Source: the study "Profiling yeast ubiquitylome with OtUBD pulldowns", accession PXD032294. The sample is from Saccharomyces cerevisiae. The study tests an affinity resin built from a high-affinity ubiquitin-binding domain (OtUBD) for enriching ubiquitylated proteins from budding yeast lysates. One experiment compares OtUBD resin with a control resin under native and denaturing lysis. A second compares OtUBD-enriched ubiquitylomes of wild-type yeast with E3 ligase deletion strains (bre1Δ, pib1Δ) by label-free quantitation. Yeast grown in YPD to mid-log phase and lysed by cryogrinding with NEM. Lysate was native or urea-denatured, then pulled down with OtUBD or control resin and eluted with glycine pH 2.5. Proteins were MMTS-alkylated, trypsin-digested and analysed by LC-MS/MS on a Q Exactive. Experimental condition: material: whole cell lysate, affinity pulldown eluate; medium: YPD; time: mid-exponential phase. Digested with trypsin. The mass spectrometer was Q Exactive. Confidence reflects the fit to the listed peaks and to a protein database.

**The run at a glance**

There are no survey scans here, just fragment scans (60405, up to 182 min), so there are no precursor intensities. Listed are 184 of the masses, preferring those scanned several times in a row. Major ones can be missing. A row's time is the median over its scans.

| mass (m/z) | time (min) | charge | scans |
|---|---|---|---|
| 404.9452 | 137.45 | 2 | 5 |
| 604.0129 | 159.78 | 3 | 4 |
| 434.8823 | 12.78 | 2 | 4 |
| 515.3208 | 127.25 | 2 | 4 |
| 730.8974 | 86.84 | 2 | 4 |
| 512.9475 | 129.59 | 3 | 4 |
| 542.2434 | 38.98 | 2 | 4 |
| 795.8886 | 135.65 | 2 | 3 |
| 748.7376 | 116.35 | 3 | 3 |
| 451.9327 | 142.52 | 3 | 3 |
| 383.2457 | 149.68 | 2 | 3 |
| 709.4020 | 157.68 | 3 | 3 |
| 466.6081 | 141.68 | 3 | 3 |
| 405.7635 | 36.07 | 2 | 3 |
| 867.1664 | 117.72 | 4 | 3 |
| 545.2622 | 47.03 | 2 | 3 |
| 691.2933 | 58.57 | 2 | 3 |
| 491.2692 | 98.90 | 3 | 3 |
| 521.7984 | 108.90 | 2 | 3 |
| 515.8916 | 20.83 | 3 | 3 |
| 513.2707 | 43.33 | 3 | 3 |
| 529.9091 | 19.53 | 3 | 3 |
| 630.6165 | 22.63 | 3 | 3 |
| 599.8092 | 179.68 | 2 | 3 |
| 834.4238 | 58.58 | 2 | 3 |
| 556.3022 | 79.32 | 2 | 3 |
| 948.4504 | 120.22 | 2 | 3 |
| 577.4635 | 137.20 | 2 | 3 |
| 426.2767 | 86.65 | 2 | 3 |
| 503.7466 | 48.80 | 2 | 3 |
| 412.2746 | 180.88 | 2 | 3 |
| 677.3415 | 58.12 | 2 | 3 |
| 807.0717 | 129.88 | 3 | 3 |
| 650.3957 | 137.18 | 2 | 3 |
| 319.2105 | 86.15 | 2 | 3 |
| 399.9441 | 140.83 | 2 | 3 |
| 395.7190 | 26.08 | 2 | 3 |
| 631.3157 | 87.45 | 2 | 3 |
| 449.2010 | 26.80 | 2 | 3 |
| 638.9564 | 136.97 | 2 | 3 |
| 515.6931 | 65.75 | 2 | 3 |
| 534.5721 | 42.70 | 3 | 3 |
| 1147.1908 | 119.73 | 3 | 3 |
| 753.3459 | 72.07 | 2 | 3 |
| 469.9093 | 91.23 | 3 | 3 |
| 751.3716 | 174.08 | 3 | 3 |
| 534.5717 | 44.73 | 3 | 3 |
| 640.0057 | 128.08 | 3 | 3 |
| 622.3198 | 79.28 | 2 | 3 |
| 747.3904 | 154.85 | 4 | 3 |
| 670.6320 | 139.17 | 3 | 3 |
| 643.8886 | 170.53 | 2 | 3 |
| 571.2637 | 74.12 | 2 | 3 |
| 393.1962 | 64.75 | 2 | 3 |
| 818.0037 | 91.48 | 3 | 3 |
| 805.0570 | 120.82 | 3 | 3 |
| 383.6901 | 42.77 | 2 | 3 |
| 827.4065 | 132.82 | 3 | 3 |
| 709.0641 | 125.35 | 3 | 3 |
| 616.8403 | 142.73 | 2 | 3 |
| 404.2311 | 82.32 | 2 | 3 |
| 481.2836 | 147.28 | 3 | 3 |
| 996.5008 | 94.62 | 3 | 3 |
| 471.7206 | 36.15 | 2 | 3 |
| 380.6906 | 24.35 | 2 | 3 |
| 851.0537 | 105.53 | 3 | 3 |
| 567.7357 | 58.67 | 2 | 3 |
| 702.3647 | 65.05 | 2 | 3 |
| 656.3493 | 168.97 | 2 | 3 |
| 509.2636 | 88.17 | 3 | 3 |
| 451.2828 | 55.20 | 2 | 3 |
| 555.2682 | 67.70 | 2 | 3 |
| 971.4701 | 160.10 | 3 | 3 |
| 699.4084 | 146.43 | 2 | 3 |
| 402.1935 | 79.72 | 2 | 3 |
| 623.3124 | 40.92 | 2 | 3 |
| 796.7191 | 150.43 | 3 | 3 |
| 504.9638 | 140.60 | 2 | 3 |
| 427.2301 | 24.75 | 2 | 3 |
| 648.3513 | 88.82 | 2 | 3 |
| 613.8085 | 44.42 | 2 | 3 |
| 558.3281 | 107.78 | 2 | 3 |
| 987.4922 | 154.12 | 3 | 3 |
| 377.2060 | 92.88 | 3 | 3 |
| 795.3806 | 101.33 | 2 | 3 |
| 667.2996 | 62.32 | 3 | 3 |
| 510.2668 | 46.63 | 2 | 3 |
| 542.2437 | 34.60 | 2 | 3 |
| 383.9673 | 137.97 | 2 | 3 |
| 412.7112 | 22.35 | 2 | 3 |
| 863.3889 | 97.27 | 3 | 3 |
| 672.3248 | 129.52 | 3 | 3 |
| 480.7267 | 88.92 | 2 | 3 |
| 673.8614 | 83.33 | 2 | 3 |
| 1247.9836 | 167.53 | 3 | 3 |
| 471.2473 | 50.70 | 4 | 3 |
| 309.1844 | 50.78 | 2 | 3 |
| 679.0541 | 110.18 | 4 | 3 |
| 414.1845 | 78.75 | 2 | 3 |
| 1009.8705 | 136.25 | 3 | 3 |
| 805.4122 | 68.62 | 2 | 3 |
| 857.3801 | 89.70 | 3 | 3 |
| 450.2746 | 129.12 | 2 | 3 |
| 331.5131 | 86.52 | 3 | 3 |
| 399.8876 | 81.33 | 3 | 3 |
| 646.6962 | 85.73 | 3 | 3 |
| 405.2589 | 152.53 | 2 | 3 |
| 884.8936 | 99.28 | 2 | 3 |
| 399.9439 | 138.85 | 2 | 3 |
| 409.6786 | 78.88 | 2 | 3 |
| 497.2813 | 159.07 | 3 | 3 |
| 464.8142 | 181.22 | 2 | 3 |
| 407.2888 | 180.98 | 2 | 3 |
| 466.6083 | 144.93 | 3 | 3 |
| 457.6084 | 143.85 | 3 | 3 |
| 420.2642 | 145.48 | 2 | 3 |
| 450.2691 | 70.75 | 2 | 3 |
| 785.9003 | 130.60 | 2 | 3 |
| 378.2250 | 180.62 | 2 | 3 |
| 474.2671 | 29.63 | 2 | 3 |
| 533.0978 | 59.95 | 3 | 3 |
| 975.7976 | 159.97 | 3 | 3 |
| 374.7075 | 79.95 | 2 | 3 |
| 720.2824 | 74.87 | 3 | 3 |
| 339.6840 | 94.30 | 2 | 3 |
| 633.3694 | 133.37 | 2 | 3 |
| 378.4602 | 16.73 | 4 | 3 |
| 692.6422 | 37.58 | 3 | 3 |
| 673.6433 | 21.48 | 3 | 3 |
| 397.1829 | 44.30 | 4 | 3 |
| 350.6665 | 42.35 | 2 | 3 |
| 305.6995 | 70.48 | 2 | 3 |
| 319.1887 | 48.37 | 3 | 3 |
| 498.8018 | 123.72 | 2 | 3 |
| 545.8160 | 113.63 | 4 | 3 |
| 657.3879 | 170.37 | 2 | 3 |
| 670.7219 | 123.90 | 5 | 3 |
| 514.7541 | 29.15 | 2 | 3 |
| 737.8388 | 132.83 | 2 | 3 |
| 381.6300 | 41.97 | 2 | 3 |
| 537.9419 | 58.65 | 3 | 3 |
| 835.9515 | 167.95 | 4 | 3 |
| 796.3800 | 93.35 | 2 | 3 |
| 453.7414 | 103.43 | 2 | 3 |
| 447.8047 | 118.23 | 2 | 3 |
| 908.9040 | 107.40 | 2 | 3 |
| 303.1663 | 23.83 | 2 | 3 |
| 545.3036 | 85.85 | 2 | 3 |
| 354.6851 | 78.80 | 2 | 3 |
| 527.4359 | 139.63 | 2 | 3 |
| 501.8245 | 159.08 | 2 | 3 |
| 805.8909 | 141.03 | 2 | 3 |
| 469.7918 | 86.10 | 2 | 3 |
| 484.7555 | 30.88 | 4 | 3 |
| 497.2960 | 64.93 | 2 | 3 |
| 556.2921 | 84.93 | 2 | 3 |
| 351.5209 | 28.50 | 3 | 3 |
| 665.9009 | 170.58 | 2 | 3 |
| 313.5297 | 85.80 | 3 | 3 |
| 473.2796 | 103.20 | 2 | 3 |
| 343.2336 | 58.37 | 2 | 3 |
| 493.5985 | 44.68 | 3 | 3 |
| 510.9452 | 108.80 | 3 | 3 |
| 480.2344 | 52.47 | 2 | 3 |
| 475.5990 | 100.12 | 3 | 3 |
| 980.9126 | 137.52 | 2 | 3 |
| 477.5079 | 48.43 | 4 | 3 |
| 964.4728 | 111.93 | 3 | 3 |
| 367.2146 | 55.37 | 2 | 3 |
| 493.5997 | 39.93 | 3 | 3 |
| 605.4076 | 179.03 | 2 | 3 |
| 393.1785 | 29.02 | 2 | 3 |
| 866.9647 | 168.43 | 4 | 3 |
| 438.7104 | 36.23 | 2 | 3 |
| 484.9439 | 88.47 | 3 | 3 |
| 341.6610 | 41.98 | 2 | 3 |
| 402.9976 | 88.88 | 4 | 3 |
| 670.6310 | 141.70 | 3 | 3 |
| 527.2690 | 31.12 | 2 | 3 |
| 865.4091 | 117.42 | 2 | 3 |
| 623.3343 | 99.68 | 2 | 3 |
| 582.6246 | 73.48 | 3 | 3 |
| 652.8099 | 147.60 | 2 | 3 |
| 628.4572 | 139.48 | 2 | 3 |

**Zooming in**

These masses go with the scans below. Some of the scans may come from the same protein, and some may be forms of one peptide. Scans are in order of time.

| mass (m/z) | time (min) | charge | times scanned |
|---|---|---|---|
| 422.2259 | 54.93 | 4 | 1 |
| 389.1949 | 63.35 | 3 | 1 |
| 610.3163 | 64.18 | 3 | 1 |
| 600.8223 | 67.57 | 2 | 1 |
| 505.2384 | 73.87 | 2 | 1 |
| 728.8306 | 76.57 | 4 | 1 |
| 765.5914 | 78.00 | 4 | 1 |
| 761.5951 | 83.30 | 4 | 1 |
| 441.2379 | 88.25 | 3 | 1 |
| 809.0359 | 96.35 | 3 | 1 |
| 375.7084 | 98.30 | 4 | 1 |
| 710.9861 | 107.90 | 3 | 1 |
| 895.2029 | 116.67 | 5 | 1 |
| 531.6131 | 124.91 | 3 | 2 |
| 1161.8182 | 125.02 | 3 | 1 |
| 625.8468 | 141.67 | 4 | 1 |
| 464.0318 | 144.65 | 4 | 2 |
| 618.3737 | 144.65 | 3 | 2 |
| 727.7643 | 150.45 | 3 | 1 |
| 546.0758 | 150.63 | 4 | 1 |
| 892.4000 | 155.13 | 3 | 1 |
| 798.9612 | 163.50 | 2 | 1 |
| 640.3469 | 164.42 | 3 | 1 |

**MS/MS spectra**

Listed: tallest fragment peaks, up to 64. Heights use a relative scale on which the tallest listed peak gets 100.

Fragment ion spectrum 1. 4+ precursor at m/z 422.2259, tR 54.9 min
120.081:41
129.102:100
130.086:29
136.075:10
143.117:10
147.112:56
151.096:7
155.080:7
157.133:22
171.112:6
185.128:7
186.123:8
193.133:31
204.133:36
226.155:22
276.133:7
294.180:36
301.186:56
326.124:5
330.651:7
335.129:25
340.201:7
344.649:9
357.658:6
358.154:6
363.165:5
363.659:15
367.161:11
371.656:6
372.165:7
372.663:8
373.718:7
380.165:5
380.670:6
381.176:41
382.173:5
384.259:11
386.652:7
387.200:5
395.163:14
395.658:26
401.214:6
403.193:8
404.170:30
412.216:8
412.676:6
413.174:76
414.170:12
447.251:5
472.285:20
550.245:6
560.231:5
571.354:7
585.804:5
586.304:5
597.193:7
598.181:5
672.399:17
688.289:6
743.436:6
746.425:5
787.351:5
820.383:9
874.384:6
What each peak is:
| m/z | ion |
|---|---|
| 120.081 | imm F |
| 129.102 | y1-18 |
| 130.086 | y1-17 |
| 136.075 | imm Y |
| 147.112 | y1 |
| 151.096 | y3^2+ |
| 157.133 | a2 |
| 185.128 | b2 |
| 186.123 | y2-18 |
| 204.133 | y2 |
| 301.186 | y3 |
| 373.718 | b7^2+ |
| 384.259 | b4 |
| 412.216 | y4-17 |
| 447.251 | b8^2+ |
| 585.804 | b10^2+ |
| 586.304 | b10^2+ M+1 |
| 746.425 | b7 |
| 787.351 | internal PQHFYN |
Sequence: ALKAPQHFYNSQPGK (confidence 99%)
Protein: Acetyl-coenzyme A synthetase 2 (ACS2, P52910)

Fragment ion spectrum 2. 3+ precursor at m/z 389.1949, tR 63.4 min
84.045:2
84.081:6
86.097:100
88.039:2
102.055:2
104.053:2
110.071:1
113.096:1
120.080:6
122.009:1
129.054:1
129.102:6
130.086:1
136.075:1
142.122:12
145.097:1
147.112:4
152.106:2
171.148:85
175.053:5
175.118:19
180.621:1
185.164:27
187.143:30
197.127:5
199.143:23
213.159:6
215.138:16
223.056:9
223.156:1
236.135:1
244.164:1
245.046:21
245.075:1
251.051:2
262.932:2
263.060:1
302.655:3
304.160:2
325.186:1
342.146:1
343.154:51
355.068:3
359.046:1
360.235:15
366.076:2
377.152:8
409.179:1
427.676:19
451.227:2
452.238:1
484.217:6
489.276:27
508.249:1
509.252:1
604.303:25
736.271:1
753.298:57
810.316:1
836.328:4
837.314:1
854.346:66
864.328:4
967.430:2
What each peak is:
| m/z | ion |
|---|---|
| 84.045 | imm E-18 |
| 84.081 | imm K-17 |
| 86.097 | imm L/I |
| 88.039 | imm D |
| 102.055 | imm E |
| 171.148 | a2 |
| 175.118 | y1 |
| 180.621 | y3^2+ |
| 185.164 | internal VI-28 |
| 187.143 | internal IT-28 |
| 197.127 | internal IT-18 |
| 199.143 | b2 |
| 213.159 | internal VI |
| 215.138 | internal IT |
| 223.056 | internal TC(+45.99)-28 |
| 236.135 | y4-18^2+ |
| 245.075 | internal DE |
| 251.051 | internal TC(+45.99) |
| 302.655 | y5^2+ |
| 360.235 | y3 |
| 366.076 | internal TC(+45.99)D |
| 377.152 | y6^2+ |
| 427.676 | y7^2+ |
| 484.217 | y8^2+ |
| 489.276 | y4 |
| 604.303 | y5 |
| 736.271 | y6-17 |
| 753.298 | y6 |
| 836.328 | y7-18 |
| 837.314 | y7-17 |
| 854.346 | y7 |
| 967.430 | y8 |
Sequence: VVITC(+45.99)DEGKR (confidence 99%)
Protein: Acetyl-coenzyme A synthetase 2 (ACS2, P52910)

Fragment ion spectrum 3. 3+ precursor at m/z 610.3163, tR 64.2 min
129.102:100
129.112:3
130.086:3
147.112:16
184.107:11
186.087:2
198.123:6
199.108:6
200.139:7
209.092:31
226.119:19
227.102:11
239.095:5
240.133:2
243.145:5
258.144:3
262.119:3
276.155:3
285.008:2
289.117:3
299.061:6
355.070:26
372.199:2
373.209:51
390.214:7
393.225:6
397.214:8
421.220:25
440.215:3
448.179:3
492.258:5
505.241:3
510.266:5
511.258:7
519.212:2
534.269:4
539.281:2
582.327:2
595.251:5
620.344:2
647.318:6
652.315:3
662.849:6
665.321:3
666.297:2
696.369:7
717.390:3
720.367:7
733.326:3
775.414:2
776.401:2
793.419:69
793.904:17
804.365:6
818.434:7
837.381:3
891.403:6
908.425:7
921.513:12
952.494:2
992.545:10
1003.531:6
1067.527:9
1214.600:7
What each peak is:
| m/z | ion |
|---|---|
| 129.102 | y1-18 |
| 130.086 | y1-17 |
| 147.112 | y1 |
| 186.087 | internal NA |
| 199.108 | internal PE-28 |
| 200.139 | internal AK |
| 209.092 | internal PE-18 |
| 226.119 | b2-17 |
| 227.102 | internal PE |
| 243.145 | b2 |
| 258.144 | y2-18 |
| 262.119 | internal FN |
| 276.155 | y2 |
| 372.199 | b3-18 |
| 373.209 | y3 |
| 390.214 | b3 |
| 397.214 | y7^2+ |
| 421.220 | internal PSVH |
| 448.179 | internal DFNA |
| 492.258 | y4-18 |
| 505.241 | b4 |
| 510.266 | y4 |
| 647.318 | internal PSVHPE |
| 652.315 | b5 |
| 662.849 | y12^2+ |
| 696.369 | y6 |
| 720.367 | y13^2+ |
| 775.414 | y7-18 |
| 776.401 | y7-17 |
| 793.419 | y7 |
| 793.904 | y14^2+ |
| 837.381 | b7 |
| 891.403 | b8-17 |
| 908.425 | b8 |
| 921.513 | y8 |
| 992.545 | y9 |
Sequence: NKFDFNAAKPSVHPEK (confidence 99%)
Protein: Peptide transporter PTR2 (PTR2, P32901)

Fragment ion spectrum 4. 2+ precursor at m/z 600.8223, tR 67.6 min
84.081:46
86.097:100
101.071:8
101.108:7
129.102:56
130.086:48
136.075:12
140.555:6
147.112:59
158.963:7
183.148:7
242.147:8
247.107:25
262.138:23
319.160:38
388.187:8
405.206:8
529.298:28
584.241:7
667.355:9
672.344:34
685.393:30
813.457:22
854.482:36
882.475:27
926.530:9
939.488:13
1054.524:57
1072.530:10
What each peak is:
| m/z | ion |
|---|---|
| 84.081 | imm K-17 |
| 86.097 | imm L/I |
| 101.071 | imm Q |
| 101.108 | imm K |
| 129.102 | y1-18 |
| 130.086 | y1-17 |
| 136.075 | imm Y |
| 147.112 | y1 |
| 242.147 | internal IQ |
| 247.107 | a2 |
| 262.138 | y2 |
| 319.160 | y3 |
| 388.187 | b3 |
| 529.298 | y5 |
| 672.344 | b5 |
| 685.393 | y6 |
| 813.457 | y7 |
| 854.482 | a7 |
| 882.475 | b7 |
| 926.530 | y8 |
| 939.488 | b8 |
| 1054.524 | b9 |
Sequence: (-17.03)-QYIQRPIGDK (confidence 99%)
Protein: Peptide transporter PTR2 (PTR2, P32901)

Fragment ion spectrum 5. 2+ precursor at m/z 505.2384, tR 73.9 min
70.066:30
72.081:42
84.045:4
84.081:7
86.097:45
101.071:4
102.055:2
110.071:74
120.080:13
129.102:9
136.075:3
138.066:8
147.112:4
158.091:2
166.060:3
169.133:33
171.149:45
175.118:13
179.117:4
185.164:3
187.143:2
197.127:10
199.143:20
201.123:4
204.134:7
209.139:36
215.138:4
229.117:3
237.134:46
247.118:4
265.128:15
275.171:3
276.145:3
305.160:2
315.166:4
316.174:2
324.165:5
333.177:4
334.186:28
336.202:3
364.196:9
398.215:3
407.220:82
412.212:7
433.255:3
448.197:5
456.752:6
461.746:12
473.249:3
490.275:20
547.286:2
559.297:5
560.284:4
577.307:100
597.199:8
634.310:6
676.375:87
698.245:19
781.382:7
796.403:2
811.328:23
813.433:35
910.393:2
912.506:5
Compared with scan 2, this peptide measures about 156.10 Da lighter. The peaks in common include that scan's b2. Moved by the same mass: scan 2's y3 to 204.134 (y2 here), y4 to 333.177 (y3 here), y5 to 448.197 (y4 here), y6 to 597.199 (y5 here), y7 to 698.245 (y6 here).
What each peak is:
| m/z | ion |
|---|---|
| 72.081 | imm V |
| 84.045 | imm E-18 |
| 84.081 | imm K-17 |
| 86.097 | imm L/I |
| 102.055 | imm E |
| 129.102 | y1-18 |
| 147.112 | y1 |
| 171.149 | a2 |
| 199.143 | b2 |
| 204.134 | y2 |
| 315.166 | y3-18 |
| 333.177 | y3 |
| 448.197 | y4 |
| 597.199 | y5 |
| 698.245 | y6 |
| 811.328 | y7 |
| 910.393 | y8 |
Sequence: VVITC(+45.99)DEGK (confidence 99%)
Protein: Acetyl-coenzyme A synthetase 2 (ACS2, P52910)

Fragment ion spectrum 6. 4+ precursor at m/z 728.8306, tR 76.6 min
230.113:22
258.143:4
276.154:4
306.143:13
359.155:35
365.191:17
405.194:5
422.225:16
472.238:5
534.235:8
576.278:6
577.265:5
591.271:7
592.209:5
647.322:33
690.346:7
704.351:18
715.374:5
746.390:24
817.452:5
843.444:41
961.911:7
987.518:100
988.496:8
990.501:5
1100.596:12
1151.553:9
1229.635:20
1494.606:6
What each peak is:
| m/z | ion |
|---|---|
| 258.143 | y2-18 |
| 276.154 | y2 |
| 365.191 | b3 |
| 405.194 | y3 |
| 422.225 | y7^2+ |
| 534.235 | y4 |
| 647.322 | y5 |
| 746.390 | y6 |
| 843.444 | y7 |
| 961.911 | b18^2+ |
| 990.501 | y8 |
| 1494.606 | b14 |
Sequence: LNHPSQGSDDAQDEKQGDFPVIEEEK (confidence 90%)
Protein: Peptide transporter PTR2 (PTR2, P32901)

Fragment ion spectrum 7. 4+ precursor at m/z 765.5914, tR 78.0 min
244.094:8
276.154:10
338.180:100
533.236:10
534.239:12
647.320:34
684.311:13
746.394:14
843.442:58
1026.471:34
Relative to scan 6, the neutral mass is about 147.04 Da heavier. Recurring here: that scan's y2, y4, y5, y6 and y7.
What each peak is:
| m/z | ion |
|---|---|
| 276.154 | y2 |
| 534.239 | y4 |
| 647.320 | y5 |
| 746.394 | y6 |
| 843.442 | y7 |
Sequence: M(+15.99)LNHPSQGSDDAQDEKQGDFPVIEEEK (confidence 60%)
Protein: Peptide transporter PTR2 (PTR2, P32901), if the peptide is right

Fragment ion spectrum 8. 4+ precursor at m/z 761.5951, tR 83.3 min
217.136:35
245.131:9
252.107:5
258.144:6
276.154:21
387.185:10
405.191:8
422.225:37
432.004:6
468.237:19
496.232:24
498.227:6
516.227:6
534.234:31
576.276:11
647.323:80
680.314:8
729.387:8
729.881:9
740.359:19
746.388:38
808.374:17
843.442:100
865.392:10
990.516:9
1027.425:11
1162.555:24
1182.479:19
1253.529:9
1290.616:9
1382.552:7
Compared with scan 6, the neutral mass is about 131.06 Da heavier. The peaks in common include scan 6's y2, y3, y4, y5, y6, y7, y7^2+ and y8. Moved by the same mass, divided by the ion's charge: that scan's b18^2+ to 1027.425 (b19^2+ here).
What each peak is:
| m/z | ion |
|---|---|
| 217.136 | a2 |
| 245.131 | b2 |
| 252.107 | internal NH |
| 258.144 | y2-18 |
| 276.154 | y2 |
| 387.185 | y3-18 |
| 405.191 | y3 |
| 422.225 | y7^2+ |
| 468.237 | a4 |
| 496.232 | b4 |
| 516.227 | y4-18 |
| 534.234 | y4 |
| 647.323 | y5 |
| 680.314 | b6 |
| 746.388 | y6 |
| 808.374 | b7 |
| 843.442 | y7 |
| 865.392 | b8 |
| 990.516 | y8 |
| 1027.425 | b19^2+ |
| 1162.555 | y10 |
| 1182.479 | b11 |
| 1253.529 | b12 |
| 1290.616 | y11 |
Sequence: MLNHPSQGSDDAQDEKQGDFPVIEEEK (confidence 99%)
Protein: Peptide transporter PTR2 (PTR2, P32901)

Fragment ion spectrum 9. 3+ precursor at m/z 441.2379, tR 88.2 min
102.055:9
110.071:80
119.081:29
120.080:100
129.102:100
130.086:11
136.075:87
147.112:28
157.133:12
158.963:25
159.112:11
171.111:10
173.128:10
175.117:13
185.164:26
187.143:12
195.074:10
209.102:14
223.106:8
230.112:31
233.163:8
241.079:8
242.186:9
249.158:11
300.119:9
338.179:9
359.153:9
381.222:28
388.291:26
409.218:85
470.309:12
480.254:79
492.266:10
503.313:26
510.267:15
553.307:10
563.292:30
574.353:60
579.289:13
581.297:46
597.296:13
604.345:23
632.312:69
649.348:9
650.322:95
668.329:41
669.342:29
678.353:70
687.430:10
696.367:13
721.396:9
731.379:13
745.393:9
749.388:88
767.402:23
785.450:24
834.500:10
What each peak is:
| m/z | ion |
|---|---|
| 102.055 | imm E |
| 120.080 | imm F |
| 129.102 | y1-18 |
| 130.086 | y1-17 |
| 147.112 | y1 |
| 230.112 | b2 |
| 359.153 | b3 |
| 388.291 | y3 |
| 503.313 | y4 |
| 574.353 | y5 |
| 579.289 | b10-18^2+ |
| 687.430 | y6 |
| 834.500 | y7 |
Sequence: TQEEFLADLKK (confidence 99%)
Protein: Ino eighty subunit 1 (IES1, P43579)

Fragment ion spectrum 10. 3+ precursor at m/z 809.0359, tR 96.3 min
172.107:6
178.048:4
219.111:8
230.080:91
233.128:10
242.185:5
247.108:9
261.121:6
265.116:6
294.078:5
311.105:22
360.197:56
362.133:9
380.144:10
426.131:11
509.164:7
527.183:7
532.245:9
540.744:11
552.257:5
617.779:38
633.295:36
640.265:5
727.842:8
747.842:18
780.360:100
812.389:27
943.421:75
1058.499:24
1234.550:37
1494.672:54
What each peak is:
| m/z | ion |
|---|---|
| 233.128 | internal PY-28 |
| 242.185 | internal LK |
| 247.108 | b2-64 |
| 261.121 | internal PY |
| 265.116 | internal TY |
| 311.105 | b2 |
| 360.197 | y4 |
| 362.133 | b3-64 |
| 380.144 | internal DTY |
| 426.131 | b3 |
| 509.164 | b4-18 |
| 527.183 | b4 |
| 532.245 | y6 |
| 540.744 | y10^2+ |
| 552.257 | internal PYPGH |
| 617.779 | y12^2+ |
| 633.295 | y7 |
| 747.842 | y14^2+ |
| 780.360 | y8 |
| 943.421 | y9 |
| 1234.550 | y12 |
| 1494.672 | y14 |
Sequence: YM(+15.99)DTYLKPYPGHYFTGDGAGR (confidence 99%)
Protein: Acetyl-coenzyme A synthetase 2 (ACS2, P52910)

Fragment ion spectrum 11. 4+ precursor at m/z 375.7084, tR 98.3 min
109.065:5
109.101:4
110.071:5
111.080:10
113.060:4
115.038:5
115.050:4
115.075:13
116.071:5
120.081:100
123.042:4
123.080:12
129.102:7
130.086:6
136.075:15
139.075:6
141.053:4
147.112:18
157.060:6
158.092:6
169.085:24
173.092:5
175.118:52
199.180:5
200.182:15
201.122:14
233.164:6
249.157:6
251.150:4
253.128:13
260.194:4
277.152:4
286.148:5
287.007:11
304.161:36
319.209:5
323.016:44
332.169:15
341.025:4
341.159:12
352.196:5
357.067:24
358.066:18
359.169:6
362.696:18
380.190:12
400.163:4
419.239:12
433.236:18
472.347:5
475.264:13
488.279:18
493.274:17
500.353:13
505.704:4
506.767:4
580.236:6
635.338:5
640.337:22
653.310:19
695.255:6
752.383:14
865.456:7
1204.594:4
What each peak is:
| m/z | ion |
|---|---|
| 110.071 | imm H |
| 120.081 | imm F |
| 158.092 | y1-17 |
| 175.118 | y1 |
| 286.148 | y2-18 |
| 304.161 | y2 |
| 419.239 | y10^3+ |
| 433.236 | b7^2+ |
| 488.279 | y4 |
| 506.767 | b8^2+ |
| 635.338 | y5 |
| 653.310 | b5 |
| 752.383 | b6 |
| 865.456 | b7 |
Sequence: FPDRHVIFLAER (confidence 99%)
Protein: Small ribosomal subunit protein eS7B (RPS7B, P48164)

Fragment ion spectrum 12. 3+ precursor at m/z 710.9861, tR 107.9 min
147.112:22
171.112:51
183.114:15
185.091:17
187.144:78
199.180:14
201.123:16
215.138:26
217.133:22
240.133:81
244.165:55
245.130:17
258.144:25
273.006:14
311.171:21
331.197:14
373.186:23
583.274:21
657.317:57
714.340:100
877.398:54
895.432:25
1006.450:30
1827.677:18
What each peak is:
| m/z | ion |
|---|---|
| 147.112 | y1 |
| 171.112 | b2 |
| 183.114 | internal LS-18 |
| 185.091 | internal SP |
| 201.123 | internal LS |
| 217.133 | internal PF-28 |
| 240.133 | b3-18 |
| 244.165 | y2 |
| 245.130 | internal PF |
| 258.144 | b3 |
| 311.171 | b4-18 |
| 331.197 | y3 |
| 373.186 | internal PFQ |
| 657.317 | y6 |
| 714.340 | y7 |
| 877.398 | y8 |
| 1006.450 | y9 |
Sequence: GLSAPFQNYM(+15.99)EYGPNDSPK (confidence 98%)
Protein: Peptide transporter PTR2 (PTR2, P32901)

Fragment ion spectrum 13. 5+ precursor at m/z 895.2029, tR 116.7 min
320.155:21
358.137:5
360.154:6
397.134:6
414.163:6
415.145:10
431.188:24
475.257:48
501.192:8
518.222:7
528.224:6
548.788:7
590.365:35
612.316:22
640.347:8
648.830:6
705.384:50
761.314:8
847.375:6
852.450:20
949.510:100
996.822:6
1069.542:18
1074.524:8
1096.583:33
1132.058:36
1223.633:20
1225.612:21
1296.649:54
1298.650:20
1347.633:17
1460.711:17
What each peak is: no ion series assigned
Sequence: unidentified

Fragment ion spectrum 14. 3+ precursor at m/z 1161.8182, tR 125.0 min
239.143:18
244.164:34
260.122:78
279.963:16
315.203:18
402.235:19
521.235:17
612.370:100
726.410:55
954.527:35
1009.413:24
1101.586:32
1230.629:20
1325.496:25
What each peak is:
| m/z | ion |
|---|---|
| 244.164 | y2 |
| 315.203 | y3 |
| 402.235 | y4 |
| 521.235 | b4 |
| 612.370 | y6 |
| 726.410 | y7 |
| 954.527 | y9 |
| 1009.413 | b8 |
| 1101.586 | y10 |
| 1230.629 | y11 |
Sequence: KYNDTEEEMNAM(+15.99)DYEEEDEFDLNPISAPK via the M+1 peak (confidence 60%) or KYNDTEEEM(+15.99)NAMDYEEEDEFDLNPISAPK via the M+1 peak (confidence 30%)
The site of the modification is ambiguous.
Protein: Peptide transporter PTR2 (PTR2, P32901)

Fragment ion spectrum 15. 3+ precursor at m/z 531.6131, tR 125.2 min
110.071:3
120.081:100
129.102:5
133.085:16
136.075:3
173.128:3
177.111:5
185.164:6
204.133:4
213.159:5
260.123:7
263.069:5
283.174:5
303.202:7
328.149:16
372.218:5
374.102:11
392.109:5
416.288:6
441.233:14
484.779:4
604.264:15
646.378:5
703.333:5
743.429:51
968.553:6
What each peak is:
| m/z | ion |
|---|---|
| 120.081 | imm F |
| 129.102 | y1-18 |
| 185.164 | a2 |
| 204.133 | y2 |
| 213.159 | b2 |
| 263.069 | internal DM(+15.99) |
| 303.202 | y3 |
| 328.149 | internal PTE |
| 372.218 | y7^2+ |
| 374.102 | internal EDM(+15.99)-18 |
| 392.109 | internal EDM(+15.99) |
| 416.288 | y4 |
| 441.233 | internal PTEI |
| 604.264 | b5 |
| 646.378 | y6 |
| 703.333 | b6 |
| 743.429 | y7 |
Sequence: VLEDM(+15.99)VFPTEIVGK (confidence 99%)
Protein: Small ribosomal subunit protein eS7B (RPS7B, P48164)

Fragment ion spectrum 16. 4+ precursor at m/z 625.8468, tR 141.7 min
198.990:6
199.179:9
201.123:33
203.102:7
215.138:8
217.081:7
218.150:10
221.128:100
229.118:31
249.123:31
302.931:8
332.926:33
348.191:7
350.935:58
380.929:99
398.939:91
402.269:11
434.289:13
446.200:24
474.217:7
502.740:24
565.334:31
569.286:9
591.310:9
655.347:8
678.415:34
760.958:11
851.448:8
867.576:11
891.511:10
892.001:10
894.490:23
What each peak is:
| m/z | ion |
|---|---|
| 221.128 | a2 |
| 249.123 | b2 |
| 434.289 | y7^2+ |
| 760.958 | y13^2+ |
| 867.576 | y7 |
| 891.511 | y16^2+ |
Sequence: TFIDLESSSPELKADLRPLQIK (confidence 60%)
Protein: Small ribosomal subunit protein eS7B (RPS7B, P48164), if the peptide is right

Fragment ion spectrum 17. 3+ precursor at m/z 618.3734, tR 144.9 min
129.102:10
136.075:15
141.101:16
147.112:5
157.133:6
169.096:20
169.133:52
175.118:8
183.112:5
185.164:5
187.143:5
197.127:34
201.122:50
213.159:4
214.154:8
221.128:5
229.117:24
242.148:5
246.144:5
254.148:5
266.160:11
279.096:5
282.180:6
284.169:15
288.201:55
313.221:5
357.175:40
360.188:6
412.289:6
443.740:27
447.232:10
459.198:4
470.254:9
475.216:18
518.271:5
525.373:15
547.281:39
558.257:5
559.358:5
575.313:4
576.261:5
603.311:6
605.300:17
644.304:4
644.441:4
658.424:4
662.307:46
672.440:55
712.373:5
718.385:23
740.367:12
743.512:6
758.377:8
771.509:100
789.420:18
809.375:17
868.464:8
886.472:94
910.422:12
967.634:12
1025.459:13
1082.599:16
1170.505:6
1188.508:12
What each peak is:
| m/z | ion |
|---|---|
| 129.102 | y1-18 |
| 136.075 | imm Y |
| 141.101 | internal PA-28 |
| 147.112 | y1 |
| 169.096 | internal PA |
| 169.133 | internal VP-28 |
| 183.112 | b2-17 |
| 185.164 | internal LV-28 |
| 197.127 | internal VP |
| 201.122 | internal LS |
| 213.159 | internal LV |
| 266.160 | y2-18 |
| 282.180 | internal PAL |
| 284.169 | y2 |
| 313.221 | b3 |
| 412.289 | b4 |
| 443.740 | y8^2+ |
| 447.232 | y3 |
| 459.198 | internal SAYH |
| 518.271 | y4 |
| 525.373 | b5 |
| 559.358 | b11-18^2+ |
| 603.311 | internal PALSAY |
| 605.300 | y5 |
| 644.441 | a6 |
| 672.440 | b6 |
| 718.385 | y6 |
| 743.512 | a7 |
| 771.509 | b7 |
| 789.420 | y7 |
| 868.464 | y8-18 |
| 886.472 | y8 |
| 967.634 | b9 |
| 1082.599 | y10 |
Sequence: KALVLFVPVPALSAYHK (confidence 99%)
Protein: Small ribosomal subunit protein eS7B (RPS7B, P48164)

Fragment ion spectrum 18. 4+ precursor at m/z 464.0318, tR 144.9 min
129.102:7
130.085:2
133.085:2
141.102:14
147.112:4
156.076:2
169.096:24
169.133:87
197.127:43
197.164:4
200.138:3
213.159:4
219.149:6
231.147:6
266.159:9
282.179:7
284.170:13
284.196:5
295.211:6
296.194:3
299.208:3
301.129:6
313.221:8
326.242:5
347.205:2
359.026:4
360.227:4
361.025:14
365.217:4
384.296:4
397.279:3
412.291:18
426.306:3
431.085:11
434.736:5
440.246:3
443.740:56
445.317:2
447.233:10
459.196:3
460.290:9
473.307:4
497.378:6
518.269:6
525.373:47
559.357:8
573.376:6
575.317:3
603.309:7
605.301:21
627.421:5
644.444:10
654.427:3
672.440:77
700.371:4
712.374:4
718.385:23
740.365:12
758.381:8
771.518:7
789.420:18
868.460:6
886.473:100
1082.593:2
Same neutral mass as scan 17, in a different charge state and at about the same time. Shared peaks include scan 17's y3, y4, y5, y6, y7, y8, y8^2+ and y10.
What each peak is:
| m/z | ion |
|---|---|
| 129.102 | y1-18 |
| 130.085 | y1-17 |
| 141.102 | internal PA-28 |
| 147.112 | y1 |
| 169.096 | internal PA |
| 169.133 | internal VP-28 |
| 197.127 | internal VP |
| 200.138 | b2 |
| 213.159 | internal LV |
| 266.159 | y2-18 |
| 282.179 | internal PAL |
| 284.170 | y2 |
| 284.196 | internal ALV |
| 295.211 | b3-18 |
| 296.194 | b3-17 |
| 301.129 | internal YH |
| 313.221 | b3 |
| 326.242 | internal LVL |
| 360.227 | internal VLF |
| 365.217 | internal PVPA |
| 384.296 | a4 |
| 397.279 | internal ALVL |
| 412.291 | b4 |
| 434.736 | y8-18^2+ |
| 440.246 | internal PALSA |
| 443.740 | y8^2+ |
| 447.233 | y3 |
| 459.196 | internal SAYH |
| 473.307 | internal LVLF |
| 497.378 | a5 |
| 518.269 | y4 |
| 525.373 | b5 |
| 559.357 | b11-18^2+ |
| 603.309 | internal PALSAY |
| 605.301 | y5 |
| 644.444 | a6 |
| 654.427 | b6-18 |
| 672.440 | b6 |
| 700.371 | y6-18 |
| 718.385 | y6 |
| 789.420 | y7 |
| 868.460 | y8-18 |
| 886.473 | y8 |
| 1082.593 | y10 |
Sequence: KALVLFVPVPALSAYHK (confidence 99%)
Protein: Small ribosomal subunit protein eS7B (RPS7B, P48164)

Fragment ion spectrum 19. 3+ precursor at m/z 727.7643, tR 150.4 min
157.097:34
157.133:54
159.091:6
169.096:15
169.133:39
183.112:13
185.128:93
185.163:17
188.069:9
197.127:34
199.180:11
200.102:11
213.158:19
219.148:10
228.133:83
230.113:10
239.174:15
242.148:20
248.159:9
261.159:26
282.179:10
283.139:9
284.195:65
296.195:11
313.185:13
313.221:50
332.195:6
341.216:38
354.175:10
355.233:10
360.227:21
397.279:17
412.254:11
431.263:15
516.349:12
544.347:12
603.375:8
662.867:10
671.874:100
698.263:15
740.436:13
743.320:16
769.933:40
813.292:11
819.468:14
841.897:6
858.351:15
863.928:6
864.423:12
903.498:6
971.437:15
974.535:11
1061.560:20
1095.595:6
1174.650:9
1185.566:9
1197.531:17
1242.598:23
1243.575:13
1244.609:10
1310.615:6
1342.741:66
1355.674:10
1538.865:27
What each peak is:
| m/z | ion |
|---|---|
| 157.133 | a2 |
| 169.096 | internal PA |
| 169.133 | internal VP-28 |
| 185.128 | b2 |
| 185.163 | internal LV-28 |
| 197.127 | internal VP |
| 213.158 | internal LV |
| 228.133 | internal VQ |
| 230.113 | internal QT |
| 248.159 | y2 |
| 261.159 | internal LF |
| 282.179 | internal PAL |
| 284.195 | b3 |
| 296.195 | internal VPV |
| 360.227 | internal VLF |
| 397.279 | b4 |
| 516.349 | a5 |
| 544.347 | b5 |
| 603.375 | y5 |
| 662.867 | y12-18^2+ |
| 671.874 | y12^2+ |
| 740.436 | y6 |
| 769.933 | y14^2+ |
| 819.468 | y15^2+ |
| 903.498 | y7 |
| 974.535 | y8 |
| 1061.560 | y9 |
| 1174.650 | y10 |
| 1342.741 | y12 |
| 1538.865 | y14 |
Sequence: ALVLFVPVPALSAYHKVQTK (confidence 99%)
Protein: Small ribosomal subunit protein eS7B (RPS7B, P48164)

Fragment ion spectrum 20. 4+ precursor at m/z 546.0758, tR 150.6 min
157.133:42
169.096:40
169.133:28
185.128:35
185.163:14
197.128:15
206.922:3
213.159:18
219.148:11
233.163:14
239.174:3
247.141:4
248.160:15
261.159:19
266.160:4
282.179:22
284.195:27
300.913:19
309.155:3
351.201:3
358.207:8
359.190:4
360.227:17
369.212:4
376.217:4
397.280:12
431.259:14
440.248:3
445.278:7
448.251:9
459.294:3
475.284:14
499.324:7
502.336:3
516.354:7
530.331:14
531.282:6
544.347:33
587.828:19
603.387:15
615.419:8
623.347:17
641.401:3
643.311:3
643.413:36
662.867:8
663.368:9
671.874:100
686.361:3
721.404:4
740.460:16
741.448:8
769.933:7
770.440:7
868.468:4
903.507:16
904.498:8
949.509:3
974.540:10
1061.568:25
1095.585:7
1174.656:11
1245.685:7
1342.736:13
The same neutral mass as scan 19, at another charge and at about the same time. Recurring here: scan 19's y2, y7, y8, y9, y10, y12, y12^2+ and y14^2+.
What each peak is:
| m/z | ion |
|---|---|
| 157.133 | a2 |
| 169.096 | internal PA |
| 169.133 | internal VP-28 |
| 185.128 | b2 |
| 185.163 | internal LV-28 |
| 197.128 | internal VP |
| 213.159 | internal LV |
| 219.148 | internal FV-28 |
| 233.163 | internal LF-28 |
| 247.141 | internal FV |
| 248.160 | y2 |
| 261.159 | internal LF |
| 266.160 | internal HK |
| 282.179 | internal PAL |
| 284.195 | b3 |
| 358.207 | y3-18 |
| 359.190 | y3-17 |
| 360.227 | internal VLF |
| 369.212 | internal PALS |
| 376.217 | y3 |
| 397.280 | b4 |
| 440.248 | internal PALSA |
| 448.251 | y12^3+ |
| 459.294 | internal VLFV |
| 475.284 | y4 |
| 516.354 | a5 |
| 531.282 | y9^2+ |
| 544.347 | b5 |
| 587.828 | y10^2+ |
| 615.419 | a6 |
| 623.347 | y11^2+ |
| 643.413 | b6 |
| 662.867 | y12-18^2+ |
| 663.368 | y12-18^2+ M+1 |
| 671.874 | y12^2+ |
| 721.404 | y13^2+ |
| 740.460 | b7 |
| 769.933 | y14^2+ |
| 770.440 | y14^2+ M+1 |
| 903.507 | y7 |
| 974.540 | y8 |
| 1061.568 | y9 |
| 1174.656 | y10 |
| 1245.685 | y11 |
| 1342.736 | y12 |
Sequence: ALVLFVPVPALSAYHKVQTK (confidence 99%)
Protein: Small ribosomal subunit protein eS7B (RPS7B, P48164)

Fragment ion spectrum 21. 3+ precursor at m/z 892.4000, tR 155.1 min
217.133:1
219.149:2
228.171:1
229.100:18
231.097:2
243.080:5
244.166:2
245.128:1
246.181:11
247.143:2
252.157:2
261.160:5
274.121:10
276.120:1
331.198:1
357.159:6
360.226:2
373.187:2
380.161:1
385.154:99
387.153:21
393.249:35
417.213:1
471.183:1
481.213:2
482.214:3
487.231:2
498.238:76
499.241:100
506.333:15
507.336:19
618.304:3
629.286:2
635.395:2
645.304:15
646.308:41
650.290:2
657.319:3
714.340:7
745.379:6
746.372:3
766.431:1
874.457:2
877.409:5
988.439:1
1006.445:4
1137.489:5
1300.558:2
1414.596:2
Relative to scan 12, the neutral mass is about 544.24 Da heavier. Shared peaks include scan 12's y2, y3, y6, y7, y8 and y9.
What each peak is:
| m/z | ion |
|---|---|
| 244.166 | y2 |
| 331.198 | y3 |
| 380.161 | b3-18 |
| 657.319 | y6 |
| 714.340 | y7 |
| 877.409 | y8 |
| 988.439 | y9-18 |
| 1006.445 | y9 |
| 1137.489 | y10 |
| 1300.558 | y11 |
| 1414.596 | y12 |
Sequence: FSYYGLSAPFQNYMEYGPNDSPK (confidence 90%)
Protein: Peptide transporter PTR2 (PTR2, P32901)

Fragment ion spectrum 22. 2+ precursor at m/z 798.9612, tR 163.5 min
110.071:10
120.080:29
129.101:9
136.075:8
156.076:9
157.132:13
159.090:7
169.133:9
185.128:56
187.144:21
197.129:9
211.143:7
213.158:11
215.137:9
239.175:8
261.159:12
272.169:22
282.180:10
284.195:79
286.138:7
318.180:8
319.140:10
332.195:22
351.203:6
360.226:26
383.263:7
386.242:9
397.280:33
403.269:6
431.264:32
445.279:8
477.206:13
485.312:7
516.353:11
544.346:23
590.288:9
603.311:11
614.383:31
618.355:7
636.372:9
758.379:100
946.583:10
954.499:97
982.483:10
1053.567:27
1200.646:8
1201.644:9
Relative to scan 19, this peptide measures about 584.36 Da lighter. Shared peaks include that scan's b2, b3, b4 and b5. Moved by the same mass: that scan's y6 to 156.076 (y1 here), y7 to 319.140 (y2 here), y9 to 477.206 (y4 here), y10 to 590.288 (y5 here), y12 to 758.379 (y7 here).
What each peak is:
| m/z | ion |
|---|---|
| 110.071 | imm H |
| 120.080 | imm F |
| 136.075 | imm Y |
| 156.076 | y1 |
| 157.132 | a2 |
| 169.133 | internal VP-28 |
| 185.128 | b2 |
| 197.129 | internal VP |
| 213.158 | internal LV |
| 261.159 | internal LF |
| 282.180 | internal PAL |
| 284.195 | b3 |
| 319.140 | y2 |
| 360.226 | internal VLF |
| 397.280 | b4 |
| 477.206 | y4 |
| 516.353 | a5 |
| 544.346 | b5 |
| 590.288 | y5 |
| 603.311 | internal PALSAY |
| 758.379 | y7 |
| 954.499 | y9 |
| 1053.567 | y10 |
Sequence: ALVLFVPVPALSAYH (confidence 99%)
Protein: Small ribosomal subunit protein eS7B (RPS7B, P48164)

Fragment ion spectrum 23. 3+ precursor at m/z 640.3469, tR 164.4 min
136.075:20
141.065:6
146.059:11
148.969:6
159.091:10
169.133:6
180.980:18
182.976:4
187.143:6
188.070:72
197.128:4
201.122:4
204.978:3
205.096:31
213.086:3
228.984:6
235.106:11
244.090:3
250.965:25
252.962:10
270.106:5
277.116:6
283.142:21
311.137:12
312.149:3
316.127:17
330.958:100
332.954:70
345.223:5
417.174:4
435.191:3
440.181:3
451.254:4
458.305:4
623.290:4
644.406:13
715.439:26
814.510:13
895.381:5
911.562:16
What each peak is:
| m/z | ion |
|---|---|
| 345.223 | y3 |
| 458.305 | y4 |
| 644.406 | y6 |
| 715.439 | y7 |
| 814.510 | y8 |
| 895.381 | b7 |
| 911.562 | y9 |
Sequence: IFNEFEDIPVASVLGIR (confidence 90%)
Protein: Ino eighty subunit 1 (IES1, P43579)

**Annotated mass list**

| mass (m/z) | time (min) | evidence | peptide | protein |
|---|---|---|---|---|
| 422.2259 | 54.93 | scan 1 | ALKAPQHFYNSQPGK | ACS2 |
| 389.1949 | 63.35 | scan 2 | VVITC(+45.99)DEGKR | ACS2 |
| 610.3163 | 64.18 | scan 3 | NKFDFNAAKPSVHPEK | PTR2 |
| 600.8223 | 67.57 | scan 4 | (-17.03)-QYIQRPIGDK | PTR2 |
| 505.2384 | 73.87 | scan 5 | VVITC(+45.99)DEGK | ACS2 |
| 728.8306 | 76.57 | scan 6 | LNHPSQGSDDAQDEKQGDFPVIEEEK | PTR2 |
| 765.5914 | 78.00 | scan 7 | M(+15.99)LNHPSQGSDDAQDEKQGDFPVIEEEK (uncertain) | PTR2, if the peptide is right |
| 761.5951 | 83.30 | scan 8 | MLNHPSQGSDDAQDEKQGDFPVIEEEK | PTR2 |
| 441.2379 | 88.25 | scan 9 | TQEEFLADLKK | IES1 |
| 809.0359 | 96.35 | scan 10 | YM(+15.99)DTYLKPYPGHYFTGDGAGR | ACS2 |
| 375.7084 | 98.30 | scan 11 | FPDRHVIFLAER | RPS7B |
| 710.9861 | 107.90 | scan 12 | GLSAPFQNYM(+15.99)EYGPNDSPK | PTR2 |
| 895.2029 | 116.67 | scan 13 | unknown | - |
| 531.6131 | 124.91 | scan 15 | VLEDM(+15.99)VFPTEIVGK | RPS7B |
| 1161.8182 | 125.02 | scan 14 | KYNDTEEEMNAM(+15.99)DYEEEDEFDLNPISAPK via the M+1 peak (site uncertain) | PTR2 |
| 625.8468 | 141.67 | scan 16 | TFIDLESSSPELKADLRPLQIK (uncertain) | RPS7B, if the peptide is right |
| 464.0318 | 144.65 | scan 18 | KALVLFVPVPALSAYHK | RPS7B |
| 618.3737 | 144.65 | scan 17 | KALVLFVPVPALSAYHK | RPS7B |
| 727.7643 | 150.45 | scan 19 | ALVLFVPVPALSAYHKVQTK | RPS7B |
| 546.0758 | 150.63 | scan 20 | ALVLFVPVPALSAYHKVQTK | RPS7B |
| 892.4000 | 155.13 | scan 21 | FSYYGLSAPFQNYMEYGPNDSPK | PTR2 |
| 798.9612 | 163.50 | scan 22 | ALVLFVPVPALSAYH | RPS7B |
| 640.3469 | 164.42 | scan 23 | IFNEFEDIPVASVLGIR | IES1 |

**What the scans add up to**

- Scans 1, 2, 5 and 10: 4 peptides of Acetyl-coenzyme A synthetase 2 (ACS2, P52910). These scans cover residues 17-31, 197-206 and 500-520 of its 683 residues.
- Scans 3, 4, 6, 8, 12, 14 and 21: 7 peptides of Peptide transporter PTR2 (PTR2, P32901). These scans cover residues 1-27, 94-116, 294-303, 318-333 and 554-582 of its 601 residues. Scan 7 may belong here too.
- Scans 9 and 23: 2 peptides of Ino eighty subunit 1 (IES1, P43579). These scans cover residues 599-609 and 626-642 of its 692 residues.
- Scans 11, 15, 17, 18, 19, 20 and 22: 5 peptides of Small ribosomal subunit protein eS7B (RPS7B, P48164). These scans cover residues 56-76, 85-96 and 125-138 of its 190 residues. Scan 16 may belong here too.